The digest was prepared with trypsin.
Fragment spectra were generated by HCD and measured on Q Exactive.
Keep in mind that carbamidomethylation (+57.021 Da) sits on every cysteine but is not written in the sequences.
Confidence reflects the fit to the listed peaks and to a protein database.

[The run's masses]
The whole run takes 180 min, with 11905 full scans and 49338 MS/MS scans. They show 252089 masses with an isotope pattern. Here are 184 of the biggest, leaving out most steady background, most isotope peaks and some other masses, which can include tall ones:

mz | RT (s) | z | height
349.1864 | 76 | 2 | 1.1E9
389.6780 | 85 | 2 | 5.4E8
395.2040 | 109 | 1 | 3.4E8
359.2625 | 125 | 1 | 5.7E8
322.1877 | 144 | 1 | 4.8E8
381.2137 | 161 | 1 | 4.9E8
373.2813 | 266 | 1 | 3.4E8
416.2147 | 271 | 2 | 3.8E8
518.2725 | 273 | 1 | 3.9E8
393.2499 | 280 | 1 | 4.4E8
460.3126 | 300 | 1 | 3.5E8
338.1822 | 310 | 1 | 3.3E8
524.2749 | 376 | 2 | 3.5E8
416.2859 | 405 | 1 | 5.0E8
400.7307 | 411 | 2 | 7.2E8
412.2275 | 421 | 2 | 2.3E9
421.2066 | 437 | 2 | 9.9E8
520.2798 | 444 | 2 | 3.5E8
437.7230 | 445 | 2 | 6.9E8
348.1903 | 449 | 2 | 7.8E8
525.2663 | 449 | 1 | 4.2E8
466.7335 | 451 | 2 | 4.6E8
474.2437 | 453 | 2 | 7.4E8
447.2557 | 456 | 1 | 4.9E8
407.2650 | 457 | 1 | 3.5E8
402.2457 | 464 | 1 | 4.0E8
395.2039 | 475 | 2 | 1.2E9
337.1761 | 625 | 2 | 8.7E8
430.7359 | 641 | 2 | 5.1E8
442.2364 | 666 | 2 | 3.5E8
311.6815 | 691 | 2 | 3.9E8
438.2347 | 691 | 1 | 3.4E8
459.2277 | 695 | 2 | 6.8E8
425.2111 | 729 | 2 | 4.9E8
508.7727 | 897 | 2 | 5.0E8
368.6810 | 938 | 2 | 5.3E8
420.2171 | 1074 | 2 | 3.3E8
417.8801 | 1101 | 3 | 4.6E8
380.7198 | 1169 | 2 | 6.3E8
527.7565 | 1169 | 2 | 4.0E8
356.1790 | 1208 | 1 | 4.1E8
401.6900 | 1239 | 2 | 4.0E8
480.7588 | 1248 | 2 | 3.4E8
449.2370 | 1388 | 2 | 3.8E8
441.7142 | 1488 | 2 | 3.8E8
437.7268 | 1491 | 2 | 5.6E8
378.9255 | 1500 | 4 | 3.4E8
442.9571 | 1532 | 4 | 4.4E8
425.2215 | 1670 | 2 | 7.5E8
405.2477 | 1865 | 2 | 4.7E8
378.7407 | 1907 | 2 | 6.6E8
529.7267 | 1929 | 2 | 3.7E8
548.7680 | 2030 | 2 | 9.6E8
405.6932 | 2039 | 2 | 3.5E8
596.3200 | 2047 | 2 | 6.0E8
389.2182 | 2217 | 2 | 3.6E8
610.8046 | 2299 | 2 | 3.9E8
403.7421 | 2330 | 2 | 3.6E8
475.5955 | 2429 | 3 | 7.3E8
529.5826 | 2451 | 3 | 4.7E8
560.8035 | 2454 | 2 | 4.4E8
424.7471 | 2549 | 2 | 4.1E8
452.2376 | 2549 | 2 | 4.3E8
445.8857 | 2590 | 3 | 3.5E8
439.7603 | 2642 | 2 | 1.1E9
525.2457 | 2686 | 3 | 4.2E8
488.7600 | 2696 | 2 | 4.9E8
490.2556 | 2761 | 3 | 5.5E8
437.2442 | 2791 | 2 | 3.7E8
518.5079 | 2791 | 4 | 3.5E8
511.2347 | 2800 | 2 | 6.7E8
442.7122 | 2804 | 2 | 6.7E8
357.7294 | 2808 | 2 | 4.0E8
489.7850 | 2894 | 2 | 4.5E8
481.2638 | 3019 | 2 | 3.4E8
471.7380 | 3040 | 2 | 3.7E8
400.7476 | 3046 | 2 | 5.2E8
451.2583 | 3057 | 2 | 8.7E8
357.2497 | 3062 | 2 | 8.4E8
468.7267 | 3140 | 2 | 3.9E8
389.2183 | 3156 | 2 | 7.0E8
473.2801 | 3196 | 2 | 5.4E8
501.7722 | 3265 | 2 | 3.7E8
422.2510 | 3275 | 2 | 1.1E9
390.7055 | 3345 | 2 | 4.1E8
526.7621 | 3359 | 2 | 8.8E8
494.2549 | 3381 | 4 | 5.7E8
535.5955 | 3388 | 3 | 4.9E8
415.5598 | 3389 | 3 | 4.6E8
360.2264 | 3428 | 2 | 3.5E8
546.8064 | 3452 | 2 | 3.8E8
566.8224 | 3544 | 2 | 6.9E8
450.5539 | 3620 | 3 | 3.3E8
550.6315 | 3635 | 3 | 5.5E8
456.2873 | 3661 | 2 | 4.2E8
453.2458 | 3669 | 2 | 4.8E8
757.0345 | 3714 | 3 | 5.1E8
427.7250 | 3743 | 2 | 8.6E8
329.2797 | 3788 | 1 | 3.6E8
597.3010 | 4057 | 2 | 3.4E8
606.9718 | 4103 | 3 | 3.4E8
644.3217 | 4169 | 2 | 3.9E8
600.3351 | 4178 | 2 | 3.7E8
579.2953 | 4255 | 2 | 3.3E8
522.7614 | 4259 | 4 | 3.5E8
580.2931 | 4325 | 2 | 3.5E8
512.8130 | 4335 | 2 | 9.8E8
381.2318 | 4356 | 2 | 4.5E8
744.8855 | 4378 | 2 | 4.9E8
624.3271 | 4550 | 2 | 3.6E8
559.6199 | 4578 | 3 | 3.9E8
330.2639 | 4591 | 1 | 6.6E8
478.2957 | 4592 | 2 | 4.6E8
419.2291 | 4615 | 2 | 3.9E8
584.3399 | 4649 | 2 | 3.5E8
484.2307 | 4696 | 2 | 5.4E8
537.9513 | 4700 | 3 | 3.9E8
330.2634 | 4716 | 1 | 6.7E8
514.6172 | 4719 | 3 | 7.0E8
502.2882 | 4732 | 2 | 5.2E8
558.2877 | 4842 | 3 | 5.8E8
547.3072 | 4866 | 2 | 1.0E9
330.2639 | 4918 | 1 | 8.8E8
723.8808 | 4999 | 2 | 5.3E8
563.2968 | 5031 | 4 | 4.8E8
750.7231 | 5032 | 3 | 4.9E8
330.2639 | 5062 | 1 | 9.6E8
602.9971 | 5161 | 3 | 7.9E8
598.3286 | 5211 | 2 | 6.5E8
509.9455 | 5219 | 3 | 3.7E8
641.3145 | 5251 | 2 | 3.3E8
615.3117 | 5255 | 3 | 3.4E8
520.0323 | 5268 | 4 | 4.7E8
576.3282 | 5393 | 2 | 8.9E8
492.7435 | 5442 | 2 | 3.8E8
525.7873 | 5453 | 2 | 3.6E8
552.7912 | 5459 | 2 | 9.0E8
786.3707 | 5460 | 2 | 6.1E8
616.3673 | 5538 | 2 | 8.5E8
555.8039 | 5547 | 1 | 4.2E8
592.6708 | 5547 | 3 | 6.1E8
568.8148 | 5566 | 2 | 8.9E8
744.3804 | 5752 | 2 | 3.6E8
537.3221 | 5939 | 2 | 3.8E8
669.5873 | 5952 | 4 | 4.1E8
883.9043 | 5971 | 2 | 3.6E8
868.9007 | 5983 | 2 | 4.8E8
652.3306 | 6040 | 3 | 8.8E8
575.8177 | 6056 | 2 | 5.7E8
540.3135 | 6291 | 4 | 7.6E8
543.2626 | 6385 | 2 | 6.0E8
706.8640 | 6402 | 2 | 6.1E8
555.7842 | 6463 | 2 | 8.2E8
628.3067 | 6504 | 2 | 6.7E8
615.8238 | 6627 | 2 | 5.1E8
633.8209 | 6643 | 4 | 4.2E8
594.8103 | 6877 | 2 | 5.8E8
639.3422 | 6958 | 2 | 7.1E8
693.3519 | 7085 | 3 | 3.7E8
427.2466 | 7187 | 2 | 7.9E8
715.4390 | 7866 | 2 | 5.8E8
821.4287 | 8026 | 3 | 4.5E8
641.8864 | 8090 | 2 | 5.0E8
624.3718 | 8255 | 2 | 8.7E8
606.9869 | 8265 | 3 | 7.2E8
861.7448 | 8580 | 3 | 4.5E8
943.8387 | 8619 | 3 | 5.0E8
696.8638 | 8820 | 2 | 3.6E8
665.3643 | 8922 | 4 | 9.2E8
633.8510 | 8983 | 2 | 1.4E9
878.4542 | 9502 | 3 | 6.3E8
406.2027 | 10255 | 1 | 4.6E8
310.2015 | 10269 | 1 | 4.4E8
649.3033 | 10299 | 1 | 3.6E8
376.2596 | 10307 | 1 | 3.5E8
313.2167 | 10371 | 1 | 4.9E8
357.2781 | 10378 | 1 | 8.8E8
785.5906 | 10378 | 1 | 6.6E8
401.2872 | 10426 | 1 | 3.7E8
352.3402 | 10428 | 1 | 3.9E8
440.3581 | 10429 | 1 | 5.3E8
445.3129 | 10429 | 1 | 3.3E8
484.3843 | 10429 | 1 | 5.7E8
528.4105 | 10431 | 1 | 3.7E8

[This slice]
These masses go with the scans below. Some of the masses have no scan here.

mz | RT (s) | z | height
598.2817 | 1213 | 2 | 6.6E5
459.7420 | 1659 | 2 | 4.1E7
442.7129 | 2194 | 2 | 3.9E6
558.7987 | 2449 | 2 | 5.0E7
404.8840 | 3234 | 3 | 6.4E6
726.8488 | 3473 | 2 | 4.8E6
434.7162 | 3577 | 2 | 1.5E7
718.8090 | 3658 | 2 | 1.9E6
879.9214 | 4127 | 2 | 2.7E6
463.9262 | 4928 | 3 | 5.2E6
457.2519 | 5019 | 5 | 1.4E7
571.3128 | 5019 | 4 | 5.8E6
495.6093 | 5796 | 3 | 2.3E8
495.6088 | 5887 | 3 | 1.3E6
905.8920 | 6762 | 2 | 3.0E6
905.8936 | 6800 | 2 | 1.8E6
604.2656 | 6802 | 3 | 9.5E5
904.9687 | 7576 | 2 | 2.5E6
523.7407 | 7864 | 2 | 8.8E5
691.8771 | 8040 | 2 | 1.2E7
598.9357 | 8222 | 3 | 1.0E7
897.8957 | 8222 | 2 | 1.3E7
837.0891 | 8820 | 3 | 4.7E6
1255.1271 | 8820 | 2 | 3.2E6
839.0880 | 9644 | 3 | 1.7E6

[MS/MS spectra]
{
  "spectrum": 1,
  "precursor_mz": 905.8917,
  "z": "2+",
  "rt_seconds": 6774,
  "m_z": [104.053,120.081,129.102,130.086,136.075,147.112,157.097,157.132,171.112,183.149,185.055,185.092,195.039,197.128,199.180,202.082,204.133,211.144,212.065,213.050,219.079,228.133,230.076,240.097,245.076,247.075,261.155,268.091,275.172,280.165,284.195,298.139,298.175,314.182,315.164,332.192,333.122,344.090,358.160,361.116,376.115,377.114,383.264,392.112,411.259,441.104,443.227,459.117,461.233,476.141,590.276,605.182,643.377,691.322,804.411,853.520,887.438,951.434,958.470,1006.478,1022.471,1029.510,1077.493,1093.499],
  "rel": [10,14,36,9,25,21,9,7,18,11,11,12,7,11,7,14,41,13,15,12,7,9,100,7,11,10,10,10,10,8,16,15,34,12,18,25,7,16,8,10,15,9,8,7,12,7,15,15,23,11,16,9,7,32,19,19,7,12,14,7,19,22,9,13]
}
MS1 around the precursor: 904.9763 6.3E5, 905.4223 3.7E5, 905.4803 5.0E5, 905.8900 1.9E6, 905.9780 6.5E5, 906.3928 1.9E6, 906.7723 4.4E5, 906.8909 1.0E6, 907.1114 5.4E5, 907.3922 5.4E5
Interpretation: DNMDELAAM(ox)LTEEQGK
How sure: 99%
Ion assignments:
  104.053 imm. M
  129.102 y1-H2O
  130.086 y1-NH3
  147.112 y1
  202.082 a2
  204.133 y2
  212.065 b2-H2O
  213.050 b2-NH3
  219.079 int. AM(ox)
  230.076 b2
  245.076 int. DE
  247.075 int. MD
  314.182 y3-H2O
  315.164 y3-NH3
  332.192 y3
  333.122 a3
  344.090 b3-NH3
  358.160 int. DEL
  361.116 b3
  376.115 int. MDE
  443.227 y4-H2O
  459.117 b4-NH3
  461.233 y4
  476.141 b4
  590.276 y5
  605.182 b5
  691.322 y6
  804.411 y7
  887.438 y8-CH4SO
  951.434 y8
  1022.471 y9
  1029.510 y10-CH4SO
  1093.499 y10

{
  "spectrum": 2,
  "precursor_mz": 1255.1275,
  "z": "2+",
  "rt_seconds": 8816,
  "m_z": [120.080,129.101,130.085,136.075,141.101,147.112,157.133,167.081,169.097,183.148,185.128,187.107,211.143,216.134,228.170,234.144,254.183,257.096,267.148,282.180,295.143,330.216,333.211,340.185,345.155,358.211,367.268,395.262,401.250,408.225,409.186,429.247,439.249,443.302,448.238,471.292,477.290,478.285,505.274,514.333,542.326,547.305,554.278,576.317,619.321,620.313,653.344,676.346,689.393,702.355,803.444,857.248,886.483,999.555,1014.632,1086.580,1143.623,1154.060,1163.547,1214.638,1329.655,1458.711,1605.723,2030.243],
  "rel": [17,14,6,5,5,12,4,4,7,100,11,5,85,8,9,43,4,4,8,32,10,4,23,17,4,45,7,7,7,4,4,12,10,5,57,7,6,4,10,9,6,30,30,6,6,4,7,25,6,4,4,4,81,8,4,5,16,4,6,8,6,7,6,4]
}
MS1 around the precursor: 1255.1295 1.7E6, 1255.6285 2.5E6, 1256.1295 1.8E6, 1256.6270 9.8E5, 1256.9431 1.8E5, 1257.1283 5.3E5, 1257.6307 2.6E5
Interpretation: IAPIFFNTM(ox)EDAGSLPIEVDVSK
How sure: 99%
Ion assignments:
  120.080 imm. F
  129.101 y1-H2O
  130.085 y1-NH3
  141.101 int. AP-CO
  147.112 y1
  157.133 a2
  169.097 int. AP
  183.148 int. PI-CO
  185.128 b2
  187.107 int. VS
  211.143 int. PI
  216.134 y2-H2O
  234.144 y2
  254.183 a3
  267.148 int. FF-CO
  282.180 b3
  295.143 int. FF
  333.211 y3
  340.185 int. PIE
  358.211 int. PIF
  367.268 a4
  395.262 b4
  408.225 int. IFF
  409.186 int. FFN
  429.247 int. APIF
  439.249 int. PIEV
  448.238 y4
  505.274 int. PIFF
  514.333 a5
  542.326 b5
  547.305 y5
  554.278 int. PIEVD
  619.321 int. PIFFN
  653.344 int. PIEVDV
  676.346 y6
  689.393 b6
  803.444 b7
  886.483 y8
  999.555 y9
  1143.623 y11
  1154.060 y21-H2O++
  1163.547 b10-NH3
  1458.711 y14

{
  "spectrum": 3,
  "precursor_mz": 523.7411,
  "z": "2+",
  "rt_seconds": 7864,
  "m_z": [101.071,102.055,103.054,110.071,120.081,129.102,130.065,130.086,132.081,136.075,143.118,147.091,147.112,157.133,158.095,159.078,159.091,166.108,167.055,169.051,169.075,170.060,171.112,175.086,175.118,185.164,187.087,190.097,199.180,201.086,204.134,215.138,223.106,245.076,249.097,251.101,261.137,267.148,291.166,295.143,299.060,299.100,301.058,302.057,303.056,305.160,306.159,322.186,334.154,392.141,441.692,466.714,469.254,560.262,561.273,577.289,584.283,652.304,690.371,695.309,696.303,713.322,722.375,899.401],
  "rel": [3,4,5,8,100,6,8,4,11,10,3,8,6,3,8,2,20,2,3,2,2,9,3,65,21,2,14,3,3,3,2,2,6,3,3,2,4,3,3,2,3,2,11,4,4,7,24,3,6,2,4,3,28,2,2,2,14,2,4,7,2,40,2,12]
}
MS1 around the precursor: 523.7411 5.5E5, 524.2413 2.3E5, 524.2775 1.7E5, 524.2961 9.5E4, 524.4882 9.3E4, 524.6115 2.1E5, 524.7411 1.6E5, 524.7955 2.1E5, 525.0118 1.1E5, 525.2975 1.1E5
Interpretation: FWEDFFR
How sure: 99%
Ion assignments:
  102.055 imm. E
  120.081 imm. F
  158.095 y1-NH3
  159.091 imm. W
  175.118 y1
  245.076 int. ED
  267.148 int. FF-CO
  295.143 int. FF
  305.160 y2-NH3
  306.159 a2
  322.186 y2
  334.154 b2
  392.141 int. EDF
  441.692 y6-NH3++
  469.254 y3
  584.283 y4
  695.309 y5-H2O
  696.303 y5-NH3
  713.322 y5
  899.401 y6

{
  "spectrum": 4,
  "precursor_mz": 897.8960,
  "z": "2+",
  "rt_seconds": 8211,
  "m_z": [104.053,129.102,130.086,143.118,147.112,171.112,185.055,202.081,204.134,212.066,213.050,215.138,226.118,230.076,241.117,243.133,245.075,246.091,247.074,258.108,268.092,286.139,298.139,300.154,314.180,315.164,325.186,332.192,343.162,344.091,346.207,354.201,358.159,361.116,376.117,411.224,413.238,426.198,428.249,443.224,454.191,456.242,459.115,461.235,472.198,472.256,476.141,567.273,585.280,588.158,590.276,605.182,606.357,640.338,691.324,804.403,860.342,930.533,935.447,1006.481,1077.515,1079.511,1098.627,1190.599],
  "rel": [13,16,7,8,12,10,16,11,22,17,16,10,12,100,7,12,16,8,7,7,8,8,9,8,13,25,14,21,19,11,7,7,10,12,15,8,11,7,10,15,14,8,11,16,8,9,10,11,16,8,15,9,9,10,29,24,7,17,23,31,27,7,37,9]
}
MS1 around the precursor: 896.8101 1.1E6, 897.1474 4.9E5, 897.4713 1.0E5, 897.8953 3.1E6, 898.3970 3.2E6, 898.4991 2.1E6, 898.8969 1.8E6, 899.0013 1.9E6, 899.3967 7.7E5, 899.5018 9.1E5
Against scan 1, the neutral mass is about 15.99 Da lighter. Recurring here: scan 1's b5, y1, y2, y3, y4, y5, y6 and y7. Moved by the same mass: scan 1's y8 to 935.447, y9 to 1006.481, y10 to 1077.515.
Interpretation: DNMDELAAMLTEEQGK
How sure: 99%
Ion assignments:
  104.053 imm. M
  129.102 y1-H2O
  130.086 y1-NH3
  147.112 y1
  202.081 a2
  204.134 y2
  212.066 b2-H2O
  213.050 b2-NH3
  215.138 int. LT
  230.076 b2
  243.133 int. EL
  245.075 int. DE
  246.091 int. NM
  247.074 int. MD
  258.108 int. EQ
  314.180 y3-H2O
  315.164 y3-NH3
  332.192 y3
  344.091 b3-NH3
  358.159 int. DEL
  361.116 b3
  376.117 int. MDE
  443.224 y4-H2O
  459.115 b4-NH3
  461.235 y4
  476.141 b4
  588.158 b5-NH3
  590.276 y5
  605.182 b5
  691.324 y6
  804.403 y7
  860.342 b8
  935.447 y8
  1006.481 y9
  1077.515 y10
  1190.599 y11

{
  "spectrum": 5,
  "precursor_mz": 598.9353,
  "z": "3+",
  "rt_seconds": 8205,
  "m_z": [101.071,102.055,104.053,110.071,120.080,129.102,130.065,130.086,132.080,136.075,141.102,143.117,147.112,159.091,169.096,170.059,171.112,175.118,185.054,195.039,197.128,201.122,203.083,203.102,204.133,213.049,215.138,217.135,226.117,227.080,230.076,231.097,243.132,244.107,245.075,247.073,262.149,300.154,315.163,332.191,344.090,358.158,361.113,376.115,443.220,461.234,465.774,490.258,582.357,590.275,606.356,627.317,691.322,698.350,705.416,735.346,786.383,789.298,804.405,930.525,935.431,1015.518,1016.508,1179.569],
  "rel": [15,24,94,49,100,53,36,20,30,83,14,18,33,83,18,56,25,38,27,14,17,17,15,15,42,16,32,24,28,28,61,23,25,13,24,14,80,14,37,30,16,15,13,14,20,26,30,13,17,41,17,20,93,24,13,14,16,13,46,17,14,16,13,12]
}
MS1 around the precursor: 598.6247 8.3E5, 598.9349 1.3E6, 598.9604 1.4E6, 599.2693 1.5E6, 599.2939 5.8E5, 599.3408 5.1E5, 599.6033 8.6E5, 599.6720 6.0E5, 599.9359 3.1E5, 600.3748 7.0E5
Same neutral mass as scan 4, in a different charge state and at about the same time. Shared peaks include scan 4's b3, y1, y2, y3, y4, y5, y6 and y7.
Interpretation: DNMDELAAMLTEEQGK
How sure: 99%
Ion assignments:
  101.071 imm. Q
  102.055 imm. E
  104.053 imm. M
  129.102 y1-H2O
  130.086 y1-NH3
  147.112 y1
  204.133 y2
  213.049 b2-NH3
  230.076 b2
  315.163 y3-NH3
  332.191 y3
  344.090 b3-NH3
  358.158 int. DEL
  361.113 b3
  376.115 int. MDE
  443.220 y4-H2O
  461.234 y4
  590.275 y5
  691.322 y6
  789.298 b7
  804.405 y7

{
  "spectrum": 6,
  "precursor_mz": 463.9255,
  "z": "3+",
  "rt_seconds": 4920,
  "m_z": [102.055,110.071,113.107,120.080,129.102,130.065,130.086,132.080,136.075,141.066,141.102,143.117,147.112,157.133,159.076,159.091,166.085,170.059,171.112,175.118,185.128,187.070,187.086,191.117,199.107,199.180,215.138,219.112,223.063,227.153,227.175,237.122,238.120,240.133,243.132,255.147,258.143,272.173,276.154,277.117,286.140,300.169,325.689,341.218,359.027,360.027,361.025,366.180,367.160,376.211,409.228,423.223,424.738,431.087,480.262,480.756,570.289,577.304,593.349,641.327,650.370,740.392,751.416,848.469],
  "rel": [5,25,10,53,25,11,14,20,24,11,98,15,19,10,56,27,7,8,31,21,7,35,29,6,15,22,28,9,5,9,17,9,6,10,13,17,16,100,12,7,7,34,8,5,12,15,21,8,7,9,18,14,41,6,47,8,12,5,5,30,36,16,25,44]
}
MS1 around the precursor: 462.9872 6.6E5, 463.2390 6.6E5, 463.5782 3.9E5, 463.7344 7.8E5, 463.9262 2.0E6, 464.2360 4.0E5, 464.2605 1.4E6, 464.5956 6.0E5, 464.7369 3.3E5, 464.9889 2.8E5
Interpretation: LWIEPTGLAHPR
How sure: 99%
Ion assignments:
  102.055 imm. E
  110.071 imm. H
  159.091 imm. W
  175.118 y1
  255.147 y2-NH3
  272.173 y2
  300.169 b2
  325.689 y6++
  376.211 y7++
  409.228 y3
  424.738 y8++
  480.262 y4
  577.304 int. PTGLAH
  593.349 y5
  650.370 y6
  740.392 b6
  751.416 y7
  848.469 y8

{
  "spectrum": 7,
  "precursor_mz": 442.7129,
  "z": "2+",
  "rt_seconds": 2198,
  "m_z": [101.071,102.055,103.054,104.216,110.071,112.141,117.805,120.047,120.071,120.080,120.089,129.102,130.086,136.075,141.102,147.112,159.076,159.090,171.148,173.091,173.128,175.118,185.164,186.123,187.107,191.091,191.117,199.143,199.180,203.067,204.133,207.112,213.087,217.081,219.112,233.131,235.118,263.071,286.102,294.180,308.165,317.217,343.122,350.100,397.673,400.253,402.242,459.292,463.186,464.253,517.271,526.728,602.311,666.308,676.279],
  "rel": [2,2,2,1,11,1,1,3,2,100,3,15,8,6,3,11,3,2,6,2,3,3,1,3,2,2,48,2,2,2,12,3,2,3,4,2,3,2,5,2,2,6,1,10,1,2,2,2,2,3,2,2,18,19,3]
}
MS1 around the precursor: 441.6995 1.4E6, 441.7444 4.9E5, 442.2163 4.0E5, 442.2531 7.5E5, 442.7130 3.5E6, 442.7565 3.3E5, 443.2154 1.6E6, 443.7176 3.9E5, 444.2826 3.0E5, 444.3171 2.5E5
Interpretation: AFSDM(ox)IGK
How sure: 98%
Ion assignments:
  120.080 imm. F
  129.102 y1-H2O
  130.086 y1-NH3
  147.112 y1
  186.123 y2-H2O
  187.107 y2-NH3
  191.117 a2
  203.067 int. SD
  204.133 y2
  219.112 b2
  263.071 int. DM(ox)
  317.217 y3
  350.100 int. SDM(ox)
  400.253 y4-CH4SO
  463.186 int. SDM(ox)I
  464.253 y4
  602.311 y6-CH4SO
  666.308 y6

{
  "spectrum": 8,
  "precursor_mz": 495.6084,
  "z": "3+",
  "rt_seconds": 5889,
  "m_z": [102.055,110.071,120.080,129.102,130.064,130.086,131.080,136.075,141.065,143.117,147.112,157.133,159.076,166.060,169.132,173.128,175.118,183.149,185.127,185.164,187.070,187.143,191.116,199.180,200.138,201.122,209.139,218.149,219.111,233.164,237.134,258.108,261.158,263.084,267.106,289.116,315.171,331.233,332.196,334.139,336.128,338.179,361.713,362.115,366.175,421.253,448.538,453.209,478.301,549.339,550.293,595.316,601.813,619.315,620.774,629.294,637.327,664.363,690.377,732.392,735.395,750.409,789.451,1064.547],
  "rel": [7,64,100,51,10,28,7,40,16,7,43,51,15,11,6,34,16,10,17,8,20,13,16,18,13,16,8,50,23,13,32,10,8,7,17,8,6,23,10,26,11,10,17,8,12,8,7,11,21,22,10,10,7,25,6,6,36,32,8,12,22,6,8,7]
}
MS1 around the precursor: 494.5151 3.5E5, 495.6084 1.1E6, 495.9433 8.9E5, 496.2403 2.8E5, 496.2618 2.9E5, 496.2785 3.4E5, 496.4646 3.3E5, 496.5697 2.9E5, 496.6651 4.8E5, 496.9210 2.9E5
Interpretation: ALVHESIADAFLAK
How sure: 99%
Ion assignments:
  102.055 imm. E
  110.071 imm. H
  120.080 imm. F
  129.102 y1-H2O
  130.086 y1-NH3
  147.112 y1
  157.133 a2
  159.076 int. AD-CO
  185.127 b2
  187.070 int. AD
  191.116 int. AF-CO
  200.138 y2-H2O
  201.122 y2-NH3
  209.139 int. VH-CO
  218.149 y2
  219.111 int. AF
  233.164 int. FL-CO
  237.134 int. VH
  258.108 int. ADA
  261.158 int. FL
  267.106 int. HE
  331.233 y3
  332.196 int. AFL
  334.139 int. DAF
  366.175 int. VHE
  421.253 b4
  453.209 int. VHES
  478.301 y4
  549.339 y5
  550.293 b5
  619.315 b6-H2O
  637.327 b6
  664.363 y6
  735.395 y7
  750.409 b7
  1064.547 y10

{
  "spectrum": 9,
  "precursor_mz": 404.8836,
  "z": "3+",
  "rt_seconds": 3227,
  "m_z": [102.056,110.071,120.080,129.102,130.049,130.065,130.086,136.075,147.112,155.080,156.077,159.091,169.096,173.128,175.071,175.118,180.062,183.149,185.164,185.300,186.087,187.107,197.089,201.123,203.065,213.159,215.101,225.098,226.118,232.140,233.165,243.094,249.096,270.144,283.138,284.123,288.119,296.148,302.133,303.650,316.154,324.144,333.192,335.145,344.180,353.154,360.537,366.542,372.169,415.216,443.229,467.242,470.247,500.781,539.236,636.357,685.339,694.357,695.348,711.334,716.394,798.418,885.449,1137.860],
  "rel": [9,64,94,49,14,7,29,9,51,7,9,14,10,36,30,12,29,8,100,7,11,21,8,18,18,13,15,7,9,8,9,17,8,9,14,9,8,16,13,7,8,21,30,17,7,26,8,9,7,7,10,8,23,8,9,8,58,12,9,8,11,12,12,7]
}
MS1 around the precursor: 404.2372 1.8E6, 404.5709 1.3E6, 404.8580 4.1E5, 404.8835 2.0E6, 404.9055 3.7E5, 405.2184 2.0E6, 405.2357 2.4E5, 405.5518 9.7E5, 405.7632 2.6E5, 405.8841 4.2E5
Interpretation: LVDSISQHWK
How sure: 99%
Ion assignments:
  110.071 imm. H
  129.102 y1-H2O
  130.086 y1-NH3
  147.112 y1
  159.091 imm. W
  185.164 a2
  213.159 b2
  284.123 int. VDS-H2O
  302.133 int. VDS
  333.192 y2
  335.145 int. SQH-H2O
  353.154 int. SQH
  415.216 b4
  443.229 y7++
  470.247 y3
  539.236 int. SQHW
  685.339 y5
  798.418 y6
  885.449 y7

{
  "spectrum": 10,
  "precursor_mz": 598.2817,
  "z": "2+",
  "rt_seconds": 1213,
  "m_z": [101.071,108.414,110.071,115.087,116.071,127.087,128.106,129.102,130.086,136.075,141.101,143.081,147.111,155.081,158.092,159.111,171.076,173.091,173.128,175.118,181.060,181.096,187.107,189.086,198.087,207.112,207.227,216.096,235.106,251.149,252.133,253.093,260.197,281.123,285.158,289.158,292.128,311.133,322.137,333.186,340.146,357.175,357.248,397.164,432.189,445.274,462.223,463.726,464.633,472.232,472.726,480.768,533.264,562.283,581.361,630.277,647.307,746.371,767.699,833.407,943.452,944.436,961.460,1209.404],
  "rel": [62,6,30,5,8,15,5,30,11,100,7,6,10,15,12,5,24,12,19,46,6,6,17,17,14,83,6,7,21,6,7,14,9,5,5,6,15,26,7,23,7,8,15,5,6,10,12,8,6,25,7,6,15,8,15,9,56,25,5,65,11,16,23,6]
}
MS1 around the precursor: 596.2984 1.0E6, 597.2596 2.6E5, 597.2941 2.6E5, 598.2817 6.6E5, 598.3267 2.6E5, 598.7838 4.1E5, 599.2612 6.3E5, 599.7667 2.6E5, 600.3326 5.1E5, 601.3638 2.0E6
Interpretation: AYQSVNAESAR
How sure: 90%
Ion assignments:
  101.071 imm. Q
  136.075 imm. Y
  158.092 y1-NH3
  159.111 int. SV-CO
  175.118 y1
  187.107 int. SV
  198.087 int. QS-H2O
  207.112 a2
  216.096 int. QS
  235.106 b2
  292.128 int. YQ
  333.186 y3
  432.189 b4-H2O
  462.223 y4
  472.232 y9-H2O++
  472.726 y9-NH3++
  533.264 y5
  630.277 y6-NH3
  647.307 y6
  746.371 y7
  833.407 y8
  943.452 y9-H2O
  944.436 y9-NH3
  961.460 y9

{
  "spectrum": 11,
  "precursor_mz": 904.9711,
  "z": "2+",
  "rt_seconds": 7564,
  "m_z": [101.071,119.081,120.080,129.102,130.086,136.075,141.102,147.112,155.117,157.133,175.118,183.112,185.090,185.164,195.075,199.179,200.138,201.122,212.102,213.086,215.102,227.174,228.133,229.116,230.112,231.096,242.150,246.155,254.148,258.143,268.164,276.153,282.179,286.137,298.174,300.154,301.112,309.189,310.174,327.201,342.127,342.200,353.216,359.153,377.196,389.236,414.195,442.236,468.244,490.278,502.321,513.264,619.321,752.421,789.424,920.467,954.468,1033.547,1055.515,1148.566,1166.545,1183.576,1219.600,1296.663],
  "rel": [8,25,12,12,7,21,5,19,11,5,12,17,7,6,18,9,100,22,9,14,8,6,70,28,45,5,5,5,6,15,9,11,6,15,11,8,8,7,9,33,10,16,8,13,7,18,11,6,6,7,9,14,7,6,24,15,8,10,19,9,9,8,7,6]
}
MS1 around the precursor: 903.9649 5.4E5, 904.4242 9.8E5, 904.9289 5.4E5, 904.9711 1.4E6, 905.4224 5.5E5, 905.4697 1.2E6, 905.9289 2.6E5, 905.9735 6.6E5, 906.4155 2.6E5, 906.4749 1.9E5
Interpretation: NLVDALQTSDSYILEK
How sure: 99%
Ion assignments:
  101.071 imm. Q
  129.102 y1-H2O
  130.086 y1-NH3
  136.075 imm. Y
  147.112 y1
  199.179 int. IL-CO
  200.138 a2
  212.102 int. QT-H2O
  215.102 int. VD
  227.174 int. IL
  228.133 b2
  230.112 int. QT
  242.150 int. LQ
  258.143 y2-H2O
  276.153 y2
  286.137 int. VDA
  300.154 int. DAL
  309.189 b3-H2O
  310.174 b3-NH3
  327.201 b3
  389.236 y3
  502.321 y4
  513.264 b5
  752.421 y6
  954.468 y8
  1055.515 y9
  1166.545 y10-NH3
  1183.576 y10
  1296.663 y11

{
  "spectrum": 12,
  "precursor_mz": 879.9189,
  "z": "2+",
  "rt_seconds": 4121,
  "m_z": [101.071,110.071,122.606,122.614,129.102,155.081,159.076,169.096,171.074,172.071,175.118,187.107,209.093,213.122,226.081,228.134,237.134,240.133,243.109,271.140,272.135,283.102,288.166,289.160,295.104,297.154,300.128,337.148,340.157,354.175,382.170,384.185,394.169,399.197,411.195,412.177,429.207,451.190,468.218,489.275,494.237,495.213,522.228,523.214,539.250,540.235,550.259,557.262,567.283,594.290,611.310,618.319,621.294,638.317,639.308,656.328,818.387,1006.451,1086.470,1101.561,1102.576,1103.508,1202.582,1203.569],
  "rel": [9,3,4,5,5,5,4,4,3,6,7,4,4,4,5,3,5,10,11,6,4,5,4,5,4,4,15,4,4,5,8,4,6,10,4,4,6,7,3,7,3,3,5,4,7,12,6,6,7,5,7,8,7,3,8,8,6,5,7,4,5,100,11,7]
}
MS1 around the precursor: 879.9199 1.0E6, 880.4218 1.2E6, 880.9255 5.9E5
Interpretation: ASVGNQVPGMAEESINR
How sure: 99%
Ion assignments:
  101.071 imm. Q
  155.081 int. PG
  159.076 b2
  169.096 int. SV-H2O
  172.071 int. GN
  175.118 y1
  187.107 int. SV
  228.134 int. QV
  240.133 b3-H2O
  243.109 int. NQ
  271.140 int. VGN
  272.135 y2-NH3
  289.160 y2
  297.154 b4-H2O
  300.128 int. GNQ
  399.197 int. VGNQ
  411.195 b5-H2O
  412.177 b5-NH3
  429.207 b5
  489.275 y4
  495.213 y9-NH3++
  539.250 b6-H2O
  540.235 b6-NH3
  557.262 b6
  618.319 y5
  638.317 b7-H2O
  639.308 b7-NH3
  656.328 b7
  818.387 y7
  1006.451 y9
  1086.470 y10-NH3
  1103.508 y10
  1202.582 y11

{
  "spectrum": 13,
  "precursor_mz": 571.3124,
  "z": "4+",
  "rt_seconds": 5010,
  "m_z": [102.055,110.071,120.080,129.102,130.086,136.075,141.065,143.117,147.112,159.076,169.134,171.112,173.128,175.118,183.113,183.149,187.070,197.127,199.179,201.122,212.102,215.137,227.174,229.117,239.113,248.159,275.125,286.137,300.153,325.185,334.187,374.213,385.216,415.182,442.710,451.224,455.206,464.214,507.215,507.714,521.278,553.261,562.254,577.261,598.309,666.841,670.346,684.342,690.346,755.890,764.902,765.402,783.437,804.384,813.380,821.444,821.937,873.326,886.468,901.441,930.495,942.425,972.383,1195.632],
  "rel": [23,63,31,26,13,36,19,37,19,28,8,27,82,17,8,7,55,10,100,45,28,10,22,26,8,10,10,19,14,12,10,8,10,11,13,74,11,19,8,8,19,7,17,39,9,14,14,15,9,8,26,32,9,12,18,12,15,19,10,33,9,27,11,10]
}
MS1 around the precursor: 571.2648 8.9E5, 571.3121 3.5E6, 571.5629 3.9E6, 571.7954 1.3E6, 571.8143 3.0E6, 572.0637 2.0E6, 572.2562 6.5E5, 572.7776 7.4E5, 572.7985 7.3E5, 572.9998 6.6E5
Interpretation: IIGEVELPVHHQFLVGEHTK
How sure: 99%
Ion assignments:
  102.055 imm. E
  110.071 imm. H
  120.080 imm. F
  129.102 y1-H2O
  130.086 y1-NH3
  147.112 y1
  199.179 a2
  227.174 b2
  248.159 y2
  286.137 int. GEV
  300.153 int. IGE
  334.187 int. PVH
  385.216 y3
  415.182 int. GEVE
  521.278 y9-NH3++
  553.261 y5-H2O
  598.309 y10++
  666.841 y11++
  670.346 y6
  755.890 y13-H2O++
  764.902 y13++
  765.402 y13++ 13C
  783.437 y7
  821.444 y14++
  930.495 y8
  1195.632 y10

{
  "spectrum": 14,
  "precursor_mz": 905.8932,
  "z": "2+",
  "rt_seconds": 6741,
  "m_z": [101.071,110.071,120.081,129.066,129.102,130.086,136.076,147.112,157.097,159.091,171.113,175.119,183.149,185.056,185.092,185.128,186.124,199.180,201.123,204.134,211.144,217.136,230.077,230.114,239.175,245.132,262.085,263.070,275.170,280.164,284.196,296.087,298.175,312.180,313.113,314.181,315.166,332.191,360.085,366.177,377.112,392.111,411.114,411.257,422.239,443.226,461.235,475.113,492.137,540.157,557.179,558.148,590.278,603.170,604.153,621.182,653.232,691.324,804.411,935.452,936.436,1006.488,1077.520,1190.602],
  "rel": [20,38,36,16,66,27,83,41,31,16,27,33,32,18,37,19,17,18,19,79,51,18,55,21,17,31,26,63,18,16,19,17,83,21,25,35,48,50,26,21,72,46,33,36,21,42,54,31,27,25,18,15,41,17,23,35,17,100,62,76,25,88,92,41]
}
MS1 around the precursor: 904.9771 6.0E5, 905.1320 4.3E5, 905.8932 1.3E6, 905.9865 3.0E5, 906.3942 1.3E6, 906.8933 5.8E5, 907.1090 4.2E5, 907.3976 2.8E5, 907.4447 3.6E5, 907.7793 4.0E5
The same precursor as scan 1. A modification may sit on another residue here, which would move the fragments between the two sites. The peaks in common include that scan's b2, y1, y2, y3, y4, y5, y6 and y7.
Interpretation: DNM(ox)DELAAMLTEEQGK
How sure: 99%
Ion assignments:
  101.071 imm. Q
  129.102 y1-H2O
  130.086 y1-NH3
  147.112 y1
  185.128 int. LA
  186.124 y2-H2O
  204.134 y2
  217.136 int. ML-CO
  230.077 b2
  245.132 int. ML
  262.085 int. NM(ox)
  263.070 int. M(ox)D
  313.113 b3-CH4SO
  314.181 y3-H2O
  315.166 y3-NH3
  332.191 y3
  360.085 b3-NH3
  377.112 b3
  392.111 int. M(ox)DE
  443.226 y4-H2O
  461.235 y4
  475.113 b4-NH3
  492.137 b4
  557.179 b5-CH4SO
  590.278 y5
  603.170 b5-H2O
  604.153 b5-NH3
  621.182 b5
  691.324 y6
  804.411 y7
  935.452 y8
  1006.488 y9
  1077.520 y10
  1190.602 y11

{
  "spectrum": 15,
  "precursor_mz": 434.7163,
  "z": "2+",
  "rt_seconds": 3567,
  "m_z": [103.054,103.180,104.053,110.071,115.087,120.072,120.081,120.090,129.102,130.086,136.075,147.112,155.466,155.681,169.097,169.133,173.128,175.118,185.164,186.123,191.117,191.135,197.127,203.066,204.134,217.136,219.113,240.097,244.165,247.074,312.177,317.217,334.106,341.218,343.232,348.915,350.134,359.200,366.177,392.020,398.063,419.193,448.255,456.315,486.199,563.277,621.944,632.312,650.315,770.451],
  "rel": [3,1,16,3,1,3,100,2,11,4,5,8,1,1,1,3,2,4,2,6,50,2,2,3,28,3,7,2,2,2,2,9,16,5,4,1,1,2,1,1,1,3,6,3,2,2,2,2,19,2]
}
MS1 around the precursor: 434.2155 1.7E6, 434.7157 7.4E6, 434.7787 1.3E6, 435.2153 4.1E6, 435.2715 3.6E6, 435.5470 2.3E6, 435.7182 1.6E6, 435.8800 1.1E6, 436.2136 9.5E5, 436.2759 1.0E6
Relative to scan 7, this peptide measures about 15.99 Da lighter. Shared peaks include that scan's b2, y1, y2 and y3. Shifted by that mass: that scan's y4 to 448.255, y6 to 650.315.
Interpretation: AFSDMIGK
How sure: 99%
Ion assignments:
  104.053 imm. M
  120.081 imm. F
  129.102 y1-H2O
  130.086 y1-NH3
  147.112 y1
  186.123 y2-H2O
  191.117 a2
  203.066 int. SD
  204.134 y2
  219.113 b2
  247.074 int. DM
  317.217 y3
  334.106 int. SDM
  350.134 int. FSD
  448.255 y4
  650.315 y6

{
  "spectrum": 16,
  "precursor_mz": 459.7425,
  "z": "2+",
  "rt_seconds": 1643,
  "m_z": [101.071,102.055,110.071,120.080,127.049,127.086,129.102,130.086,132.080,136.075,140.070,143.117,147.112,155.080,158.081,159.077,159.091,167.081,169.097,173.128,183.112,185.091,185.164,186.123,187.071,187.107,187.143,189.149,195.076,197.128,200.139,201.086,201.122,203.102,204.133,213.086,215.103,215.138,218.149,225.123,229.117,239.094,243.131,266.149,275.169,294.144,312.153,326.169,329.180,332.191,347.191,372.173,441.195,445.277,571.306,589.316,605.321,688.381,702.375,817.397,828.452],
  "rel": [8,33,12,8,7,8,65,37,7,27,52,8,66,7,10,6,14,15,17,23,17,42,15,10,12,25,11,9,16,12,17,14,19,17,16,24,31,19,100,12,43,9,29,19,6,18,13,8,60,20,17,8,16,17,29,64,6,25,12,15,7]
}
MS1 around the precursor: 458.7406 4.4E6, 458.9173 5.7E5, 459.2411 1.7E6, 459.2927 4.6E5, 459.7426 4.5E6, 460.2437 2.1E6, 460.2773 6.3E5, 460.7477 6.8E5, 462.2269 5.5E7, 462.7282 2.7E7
Interpretation: VDAGELGAGK via the M+2 peak
How sure: 99%
Ion assignments:
  102.055 imm. E
  129.102 y1-H2O
  130.086 y1-NH3
  147.112 y1
  186.123 y2-H2O
  187.107 a2
  204.133 y2
  215.103 b2
  275.169 y3
  332.191 y4
  445.277 y5
  702.375 y8
  817.397 y9

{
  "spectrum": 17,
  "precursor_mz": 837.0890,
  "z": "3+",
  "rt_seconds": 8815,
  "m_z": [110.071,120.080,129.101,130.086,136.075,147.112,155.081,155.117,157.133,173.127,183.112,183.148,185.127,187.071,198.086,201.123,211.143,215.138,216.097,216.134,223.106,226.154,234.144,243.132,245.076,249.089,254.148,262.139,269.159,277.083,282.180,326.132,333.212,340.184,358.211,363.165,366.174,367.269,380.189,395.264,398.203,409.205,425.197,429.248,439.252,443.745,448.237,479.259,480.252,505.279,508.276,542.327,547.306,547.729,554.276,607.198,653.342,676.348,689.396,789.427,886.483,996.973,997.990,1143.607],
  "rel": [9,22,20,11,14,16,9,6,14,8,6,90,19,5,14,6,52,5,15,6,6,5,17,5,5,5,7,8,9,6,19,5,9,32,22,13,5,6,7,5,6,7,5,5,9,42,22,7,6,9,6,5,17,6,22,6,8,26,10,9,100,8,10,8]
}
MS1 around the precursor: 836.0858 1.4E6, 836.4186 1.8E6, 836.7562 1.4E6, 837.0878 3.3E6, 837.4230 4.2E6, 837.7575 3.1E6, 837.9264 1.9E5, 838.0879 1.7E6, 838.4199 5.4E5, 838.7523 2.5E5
The same neutral mass as scan 2, in a different charge state and at about the same time. Recurring here: that scan's b6, y1, y2, y3, y4, y5, y6 and y8.
Interpretation: IAPIFFNTM(ox)EDAGSLPIEVDVSK
How sure: 99%
Ion assignments:
  120.080 imm. F
  129.101 y1-H2O
  130.086 y1-NH3
  147.112 y1
  157.133 a2
  173.127 int. SL-CO
  183.112 int. SL-H2O
  183.148 int. PI-CO
  185.127 b2
  187.071 int. DA
  198.086 int. NT-H2O
  201.123 int. SL
  211.143 int. PI
  215.138 int. IE-CO
  216.097 int. NT
  216.134 y2-H2O
  234.144 y2
  243.132 int. IE
  245.076 int. ED
  249.089 int. TM(ox)
  277.083 int. M(ox)E
  282.180 b3
  333.212 y3
  340.184 int. PIE
  358.211 int. PIF
  363.165 int. FNT
  367.269 a4
  395.264 b4
  429.248 int. APIF
  439.252 int. PIEV
  443.745 y8++
  448.237 y4
  505.279 int. PIFF
  542.327 b5
  547.306 y5
  554.276 int. PIEVD
  653.342 int. PIEVDV
  676.348 y6
  689.396 b6
  789.427 y7
  886.483 y8

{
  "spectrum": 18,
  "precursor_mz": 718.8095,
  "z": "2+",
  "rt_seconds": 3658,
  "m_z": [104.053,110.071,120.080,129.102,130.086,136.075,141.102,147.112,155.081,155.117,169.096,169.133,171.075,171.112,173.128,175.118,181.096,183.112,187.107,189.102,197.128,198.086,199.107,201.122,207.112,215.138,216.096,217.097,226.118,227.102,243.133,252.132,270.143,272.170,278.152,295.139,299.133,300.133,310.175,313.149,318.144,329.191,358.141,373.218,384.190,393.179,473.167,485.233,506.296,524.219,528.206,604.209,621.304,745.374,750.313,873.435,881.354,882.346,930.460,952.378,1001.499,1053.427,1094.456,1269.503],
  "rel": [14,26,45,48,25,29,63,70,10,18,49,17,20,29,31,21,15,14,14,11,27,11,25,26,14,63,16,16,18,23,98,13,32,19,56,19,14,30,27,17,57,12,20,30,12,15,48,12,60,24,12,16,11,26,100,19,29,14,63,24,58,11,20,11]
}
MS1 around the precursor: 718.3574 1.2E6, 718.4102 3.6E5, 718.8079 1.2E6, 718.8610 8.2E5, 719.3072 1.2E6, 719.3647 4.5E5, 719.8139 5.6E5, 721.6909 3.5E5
Interpretation: APTNTAMPEMDMK
How sure: 99%
Ion assignments:
  104.053 imm. M
  129.102 y1-H2O
  130.086 y1-NH3
  141.102 a2
  147.112 y1
  169.096 b2
  252.132 b3-H2O
  270.143 b3
  278.152 y2
  295.139 int. PTN-H2O
  313.149 int. PTN
  358.141 int. MPE
  384.190 b4
  393.179 y3
  473.167 int. PEMD
  485.233 b5
  524.219 y4
  604.209 int. PEMDM
  750.313 y6
  881.354 y7

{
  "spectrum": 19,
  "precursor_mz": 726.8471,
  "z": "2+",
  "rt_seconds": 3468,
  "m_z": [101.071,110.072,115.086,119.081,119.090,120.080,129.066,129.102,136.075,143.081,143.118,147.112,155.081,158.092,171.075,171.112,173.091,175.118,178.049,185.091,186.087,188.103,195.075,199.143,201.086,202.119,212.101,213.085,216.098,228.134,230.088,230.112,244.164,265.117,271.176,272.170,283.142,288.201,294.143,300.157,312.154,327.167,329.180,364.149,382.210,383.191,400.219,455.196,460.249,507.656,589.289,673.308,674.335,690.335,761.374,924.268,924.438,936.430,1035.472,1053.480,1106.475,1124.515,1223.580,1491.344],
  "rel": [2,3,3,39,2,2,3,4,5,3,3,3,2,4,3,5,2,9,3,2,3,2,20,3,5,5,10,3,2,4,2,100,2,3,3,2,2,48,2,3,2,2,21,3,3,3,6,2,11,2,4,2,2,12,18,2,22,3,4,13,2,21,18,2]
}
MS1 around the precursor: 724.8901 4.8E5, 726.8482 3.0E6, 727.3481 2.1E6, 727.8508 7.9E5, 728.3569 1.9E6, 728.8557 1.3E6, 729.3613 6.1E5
Interpretation: TQVAEYATEGDLR
How sure: 99%
Ion assignments:
  101.071 imm. Q
  136.075 imm. Y
  143.118 int. VA-CO
  155.081 int. AT-H2O
  158.092 y1-NH3
  171.112 int. VA
  173.091 int. AT
  175.118 y1
  201.086 int. AE
  202.119 a2
  212.101 b2-H2O
  213.085 b2-NH3
  228.134 int. QV
  230.112 b2
  271.176 y2-NH3
  288.201 y2
  312.154 b3-NH3
  329.180 b3
  364.149 int. AEY
  382.210 b4-H2O
  383.191 b4-NH3
  400.219 b4
  460.249 y4
  589.289 y5
  673.308 y6-NH3
  690.335 y6
  761.374 y7
  924.438 y8
  1035.472 y9-H2O
  1053.480 y9
  1124.515 y10
  1223.580 y11

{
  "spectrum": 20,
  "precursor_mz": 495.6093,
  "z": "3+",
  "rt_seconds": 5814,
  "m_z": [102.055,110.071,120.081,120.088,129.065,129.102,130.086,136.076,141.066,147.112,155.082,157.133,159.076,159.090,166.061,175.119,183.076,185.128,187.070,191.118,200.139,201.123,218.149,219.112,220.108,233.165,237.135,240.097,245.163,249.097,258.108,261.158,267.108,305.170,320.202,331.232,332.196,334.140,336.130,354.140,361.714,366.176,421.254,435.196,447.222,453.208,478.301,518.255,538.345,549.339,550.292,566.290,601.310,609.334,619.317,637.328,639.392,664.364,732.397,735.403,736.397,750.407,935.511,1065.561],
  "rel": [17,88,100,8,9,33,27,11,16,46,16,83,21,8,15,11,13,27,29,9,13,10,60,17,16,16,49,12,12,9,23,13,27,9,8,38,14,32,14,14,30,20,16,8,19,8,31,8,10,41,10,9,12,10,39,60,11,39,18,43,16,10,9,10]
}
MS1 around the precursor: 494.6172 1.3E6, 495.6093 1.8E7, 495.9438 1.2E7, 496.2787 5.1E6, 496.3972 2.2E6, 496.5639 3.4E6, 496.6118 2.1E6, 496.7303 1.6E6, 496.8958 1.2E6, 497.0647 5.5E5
The same precursor as scan 8. Recurring here: that scan's b7, y1, y2, y3, y4, y5, y6 and y7.
Interpretation: ALVHESIADAFLAK
How sure: 99%
Ion assignments:
  102.055 imm. E
  110.071 imm. H
  120.081 imm. F
  129.102 y1-H2O
  130.086 y1-NH3
  147.112 y1
  157.133 a2
  159.076 int. AD-CO
  185.128 b2
  187.070 int. AD
  191.118 int. AF-CO
  200.139 y2-H2O
  201.123 y2-NH3
  218.149 y2
  219.112 int. AF
  233.165 int. FL-CO
  237.135 int. VH
  249.097 int. HE-H2O
  258.108 int. ADA
  261.158 int. FL
  267.108 int. HE
  331.232 y3
  332.196 int. AFL
  334.140 int. DAF
  336.130 int. HES-H2O
  354.140 int. HES
  366.176 int. VHE
  421.254 b4
  447.222 int. DAFL
  453.208 int. VHES
  478.301 y4
  549.339 y5
  550.292 b5
  601.310 y11++
  609.334 a6
  619.317 b6-H2O
  637.328 b6
  664.364 y6
  732.397 b7-H2O
  735.403 y7
  750.407 b7
  935.511 y9

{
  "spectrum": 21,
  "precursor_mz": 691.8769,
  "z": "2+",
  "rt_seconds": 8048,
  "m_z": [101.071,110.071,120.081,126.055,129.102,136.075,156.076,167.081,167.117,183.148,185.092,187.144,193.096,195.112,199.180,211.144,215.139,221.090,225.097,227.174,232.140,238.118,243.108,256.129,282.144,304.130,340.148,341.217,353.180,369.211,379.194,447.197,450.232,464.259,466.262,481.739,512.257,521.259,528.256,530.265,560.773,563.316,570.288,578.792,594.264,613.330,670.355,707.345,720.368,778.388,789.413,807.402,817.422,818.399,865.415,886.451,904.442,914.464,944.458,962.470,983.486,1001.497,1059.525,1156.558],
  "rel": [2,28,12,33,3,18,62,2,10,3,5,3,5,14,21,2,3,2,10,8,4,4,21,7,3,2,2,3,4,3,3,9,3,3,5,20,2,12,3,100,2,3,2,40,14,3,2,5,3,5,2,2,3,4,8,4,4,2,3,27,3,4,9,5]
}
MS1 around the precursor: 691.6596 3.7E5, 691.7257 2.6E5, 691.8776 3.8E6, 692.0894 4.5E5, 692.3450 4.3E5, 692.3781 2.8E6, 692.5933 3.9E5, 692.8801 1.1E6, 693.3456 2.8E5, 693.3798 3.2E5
Interpretation: LIPPPSALFGFSH
How sure: 99%
Ion assignments:
  110.071 imm. H
  120.081 imm. F
  156.076 y1
  167.081 int. PS-H2O
  167.117 int. PP-CO
  183.148 int. IP-CO
  185.092 int. PS
  195.112 int. PP
  199.180 a2
  211.144 int. IP
  225.097 y2-H2O
  227.174 b2
  238.118 int. PSA-H2O
  243.108 y2
  256.129 int. PSA
  282.144 int. PPS
  353.180 int. PPSA
  369.211 int. PSAL
  379.194 int. PPPS
  447.197 y4
  450.232 int. PPPSA
  466.262 int. PPSAL
  481.739 y9++
  521.259 y10-H2O++
  530.265 y10++
  563.316 int. PPPSAL
  578.792 y11++
  594.264 y5
  613.330 int. PPSALF
  707.345 y6
  778.388 y7
  865.415 y8
  944.458 y9-H2O
  962.470 y9
  1059.525 y10

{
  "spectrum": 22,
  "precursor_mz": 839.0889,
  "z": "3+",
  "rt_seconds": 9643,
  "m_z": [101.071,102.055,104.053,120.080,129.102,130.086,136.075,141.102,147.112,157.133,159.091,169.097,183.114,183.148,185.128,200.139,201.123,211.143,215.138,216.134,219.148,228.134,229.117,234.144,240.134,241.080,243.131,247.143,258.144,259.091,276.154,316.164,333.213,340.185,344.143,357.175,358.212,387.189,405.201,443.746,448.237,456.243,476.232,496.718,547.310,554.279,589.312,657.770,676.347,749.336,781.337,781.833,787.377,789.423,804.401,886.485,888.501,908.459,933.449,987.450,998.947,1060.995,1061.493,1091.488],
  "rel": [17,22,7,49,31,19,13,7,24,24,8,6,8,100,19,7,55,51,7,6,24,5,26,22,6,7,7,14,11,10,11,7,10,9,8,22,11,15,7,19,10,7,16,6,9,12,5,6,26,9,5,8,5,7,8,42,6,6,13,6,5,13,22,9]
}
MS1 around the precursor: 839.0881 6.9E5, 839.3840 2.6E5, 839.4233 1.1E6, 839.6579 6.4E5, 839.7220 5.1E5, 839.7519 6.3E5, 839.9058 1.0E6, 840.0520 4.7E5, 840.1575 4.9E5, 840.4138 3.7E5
Against scan 17, this peptide measures about 6.00 Da heavier. The peaks in common include that scan's y2, y3, y4, y5, y6, y7, y8 and y8++.
Interpretation: IAPIFFNTMEDAGSLPIEVDVSK with a sodium ion in place of a proton (+21.982 Da); the site is not settled
How sure: 90%
Ion assignments:
  102.055 imm. E
  104.053 imm. M
  120.080 imm. F
  129.102 y1-H2O
  130.086 y1-NH3
  147.112 y1
  157.133 a2
  185.128 b2
  216.134 y2-H2O
  234.144 y2
  240.134 int. GSL-H2O
  258.144 int. GSL
  333.213 y3
  340.185 int. PIE
  344.143 int. EVD
  358.212 int. PIF
  443.746 y8++
  448.237 y4
  547.310 y5
  554.279 int. PIEVD
  676.347 y6
  789.423 y7
  886.485 y8
  987.450 y18++
  1060.995 y19++
  1061.493 y19++ 13C

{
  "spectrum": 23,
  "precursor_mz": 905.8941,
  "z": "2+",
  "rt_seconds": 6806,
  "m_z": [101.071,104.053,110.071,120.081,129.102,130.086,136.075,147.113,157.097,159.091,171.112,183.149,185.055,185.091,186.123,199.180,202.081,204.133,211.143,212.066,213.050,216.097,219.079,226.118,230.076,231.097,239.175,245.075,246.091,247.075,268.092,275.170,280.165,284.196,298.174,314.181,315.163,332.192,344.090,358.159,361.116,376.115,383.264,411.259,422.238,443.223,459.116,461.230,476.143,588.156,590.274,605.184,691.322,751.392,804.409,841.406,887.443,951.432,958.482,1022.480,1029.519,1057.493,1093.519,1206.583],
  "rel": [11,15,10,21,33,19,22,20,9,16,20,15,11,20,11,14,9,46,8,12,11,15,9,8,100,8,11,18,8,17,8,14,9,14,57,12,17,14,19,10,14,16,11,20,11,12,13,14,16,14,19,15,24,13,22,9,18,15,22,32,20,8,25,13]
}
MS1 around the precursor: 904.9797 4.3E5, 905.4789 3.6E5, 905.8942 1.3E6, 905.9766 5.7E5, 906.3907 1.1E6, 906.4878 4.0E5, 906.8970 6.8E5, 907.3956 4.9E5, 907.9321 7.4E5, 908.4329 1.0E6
Same precursor as scan 14. A modification may sit on another residue here, which would move the fragments between the two sites. The peaks in common include that scan's b2, y1, y2, y3, y4, y5, y6 and y7.
Interpretation: DNMDELAAM(ox)LTEEQGK
How sure: 99%
Ion assignments:
  101.071 imm. Q
  104.053 imm. M
  129.102 y1-H2O
  130.086 y1-NH3
  147.113 y1
  186.123 y2-H2O
  202.081 a2
  204.133 y2
  212.066 b2-H2O
  213.050 b2-NH3
  219.079 int. AM(ox)
  230.076 b2
  231.097 int. TE
  245.075 int. DE
  246.091 int. NM
  247.075 int. MD
  314.181 y3-H2O
  315.163 y3-NH3
  332.192 y3
  344.090 b3-NH3
  358.159 int. DEL
  361.116 b3
  376.115 int. MDE
  443.223 y4-H2O
  459.116 b4-NH3
  461.230 y4
  476.143 b4
  588.156 b5-NH3
  590.274 y5
  605.184 b5
  691.322 y6
  804.409 y7
  887.443 y8-CH4SO
  951.432 y8
  958.482 y9-CH4SO
  1022.480 y9
  1029.519 y10-CH4SO
  1093.519 y10
  1206.583 y11

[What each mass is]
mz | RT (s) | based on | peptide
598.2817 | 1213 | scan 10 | AYQSVNAESAR
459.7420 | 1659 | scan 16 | VDAGELGAGK via the M+2 peak
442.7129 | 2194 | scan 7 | AFSDM(ox)IGK
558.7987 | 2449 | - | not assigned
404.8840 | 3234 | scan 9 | LVDSISQHWK
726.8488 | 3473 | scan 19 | TQVAEYATEGDLR
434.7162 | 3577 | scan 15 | AFSDMIGK
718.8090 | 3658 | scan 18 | APTNTAMPEMDMK
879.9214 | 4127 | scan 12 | ASVGNQVPGMAEESINR
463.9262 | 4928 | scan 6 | LWIEPTGLAHPR
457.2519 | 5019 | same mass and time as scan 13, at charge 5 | IIGEVELPVHHQFLVGEHTK
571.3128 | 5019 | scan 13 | IIGEVELPVHHQFLVGEHTK
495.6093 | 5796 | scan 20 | ALVHESIADAFLAK
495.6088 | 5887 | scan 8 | ALVHESIADAFLAK
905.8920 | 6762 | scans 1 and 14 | DNMDELAAM(ox)LTEEQGK
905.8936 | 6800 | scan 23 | DNMDELAAM(ox)LTEEQGK
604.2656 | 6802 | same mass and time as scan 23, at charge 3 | DNMDELAAM(ox)LTEEQGK
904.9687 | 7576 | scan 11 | NLVDALQTSDSYILEK
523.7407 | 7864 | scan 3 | FWEDFFR
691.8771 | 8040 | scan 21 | LIPPPSALFGFSH
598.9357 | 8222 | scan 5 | DNMDELAAMLTEEQGK
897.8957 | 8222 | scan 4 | DNMDELAAMLTEEQGK
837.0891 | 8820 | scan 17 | IAPIFFNTM(ox)EDAGSLPIEVDVSK
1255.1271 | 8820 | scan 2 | IAPIFFNTM(ox)EDAGSLPIEVDVSK
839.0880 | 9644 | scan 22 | IAPIFFNTMEDAGSLPIEVDVSK + a sodium ion in place of a proton (+21.982 Da) (site open)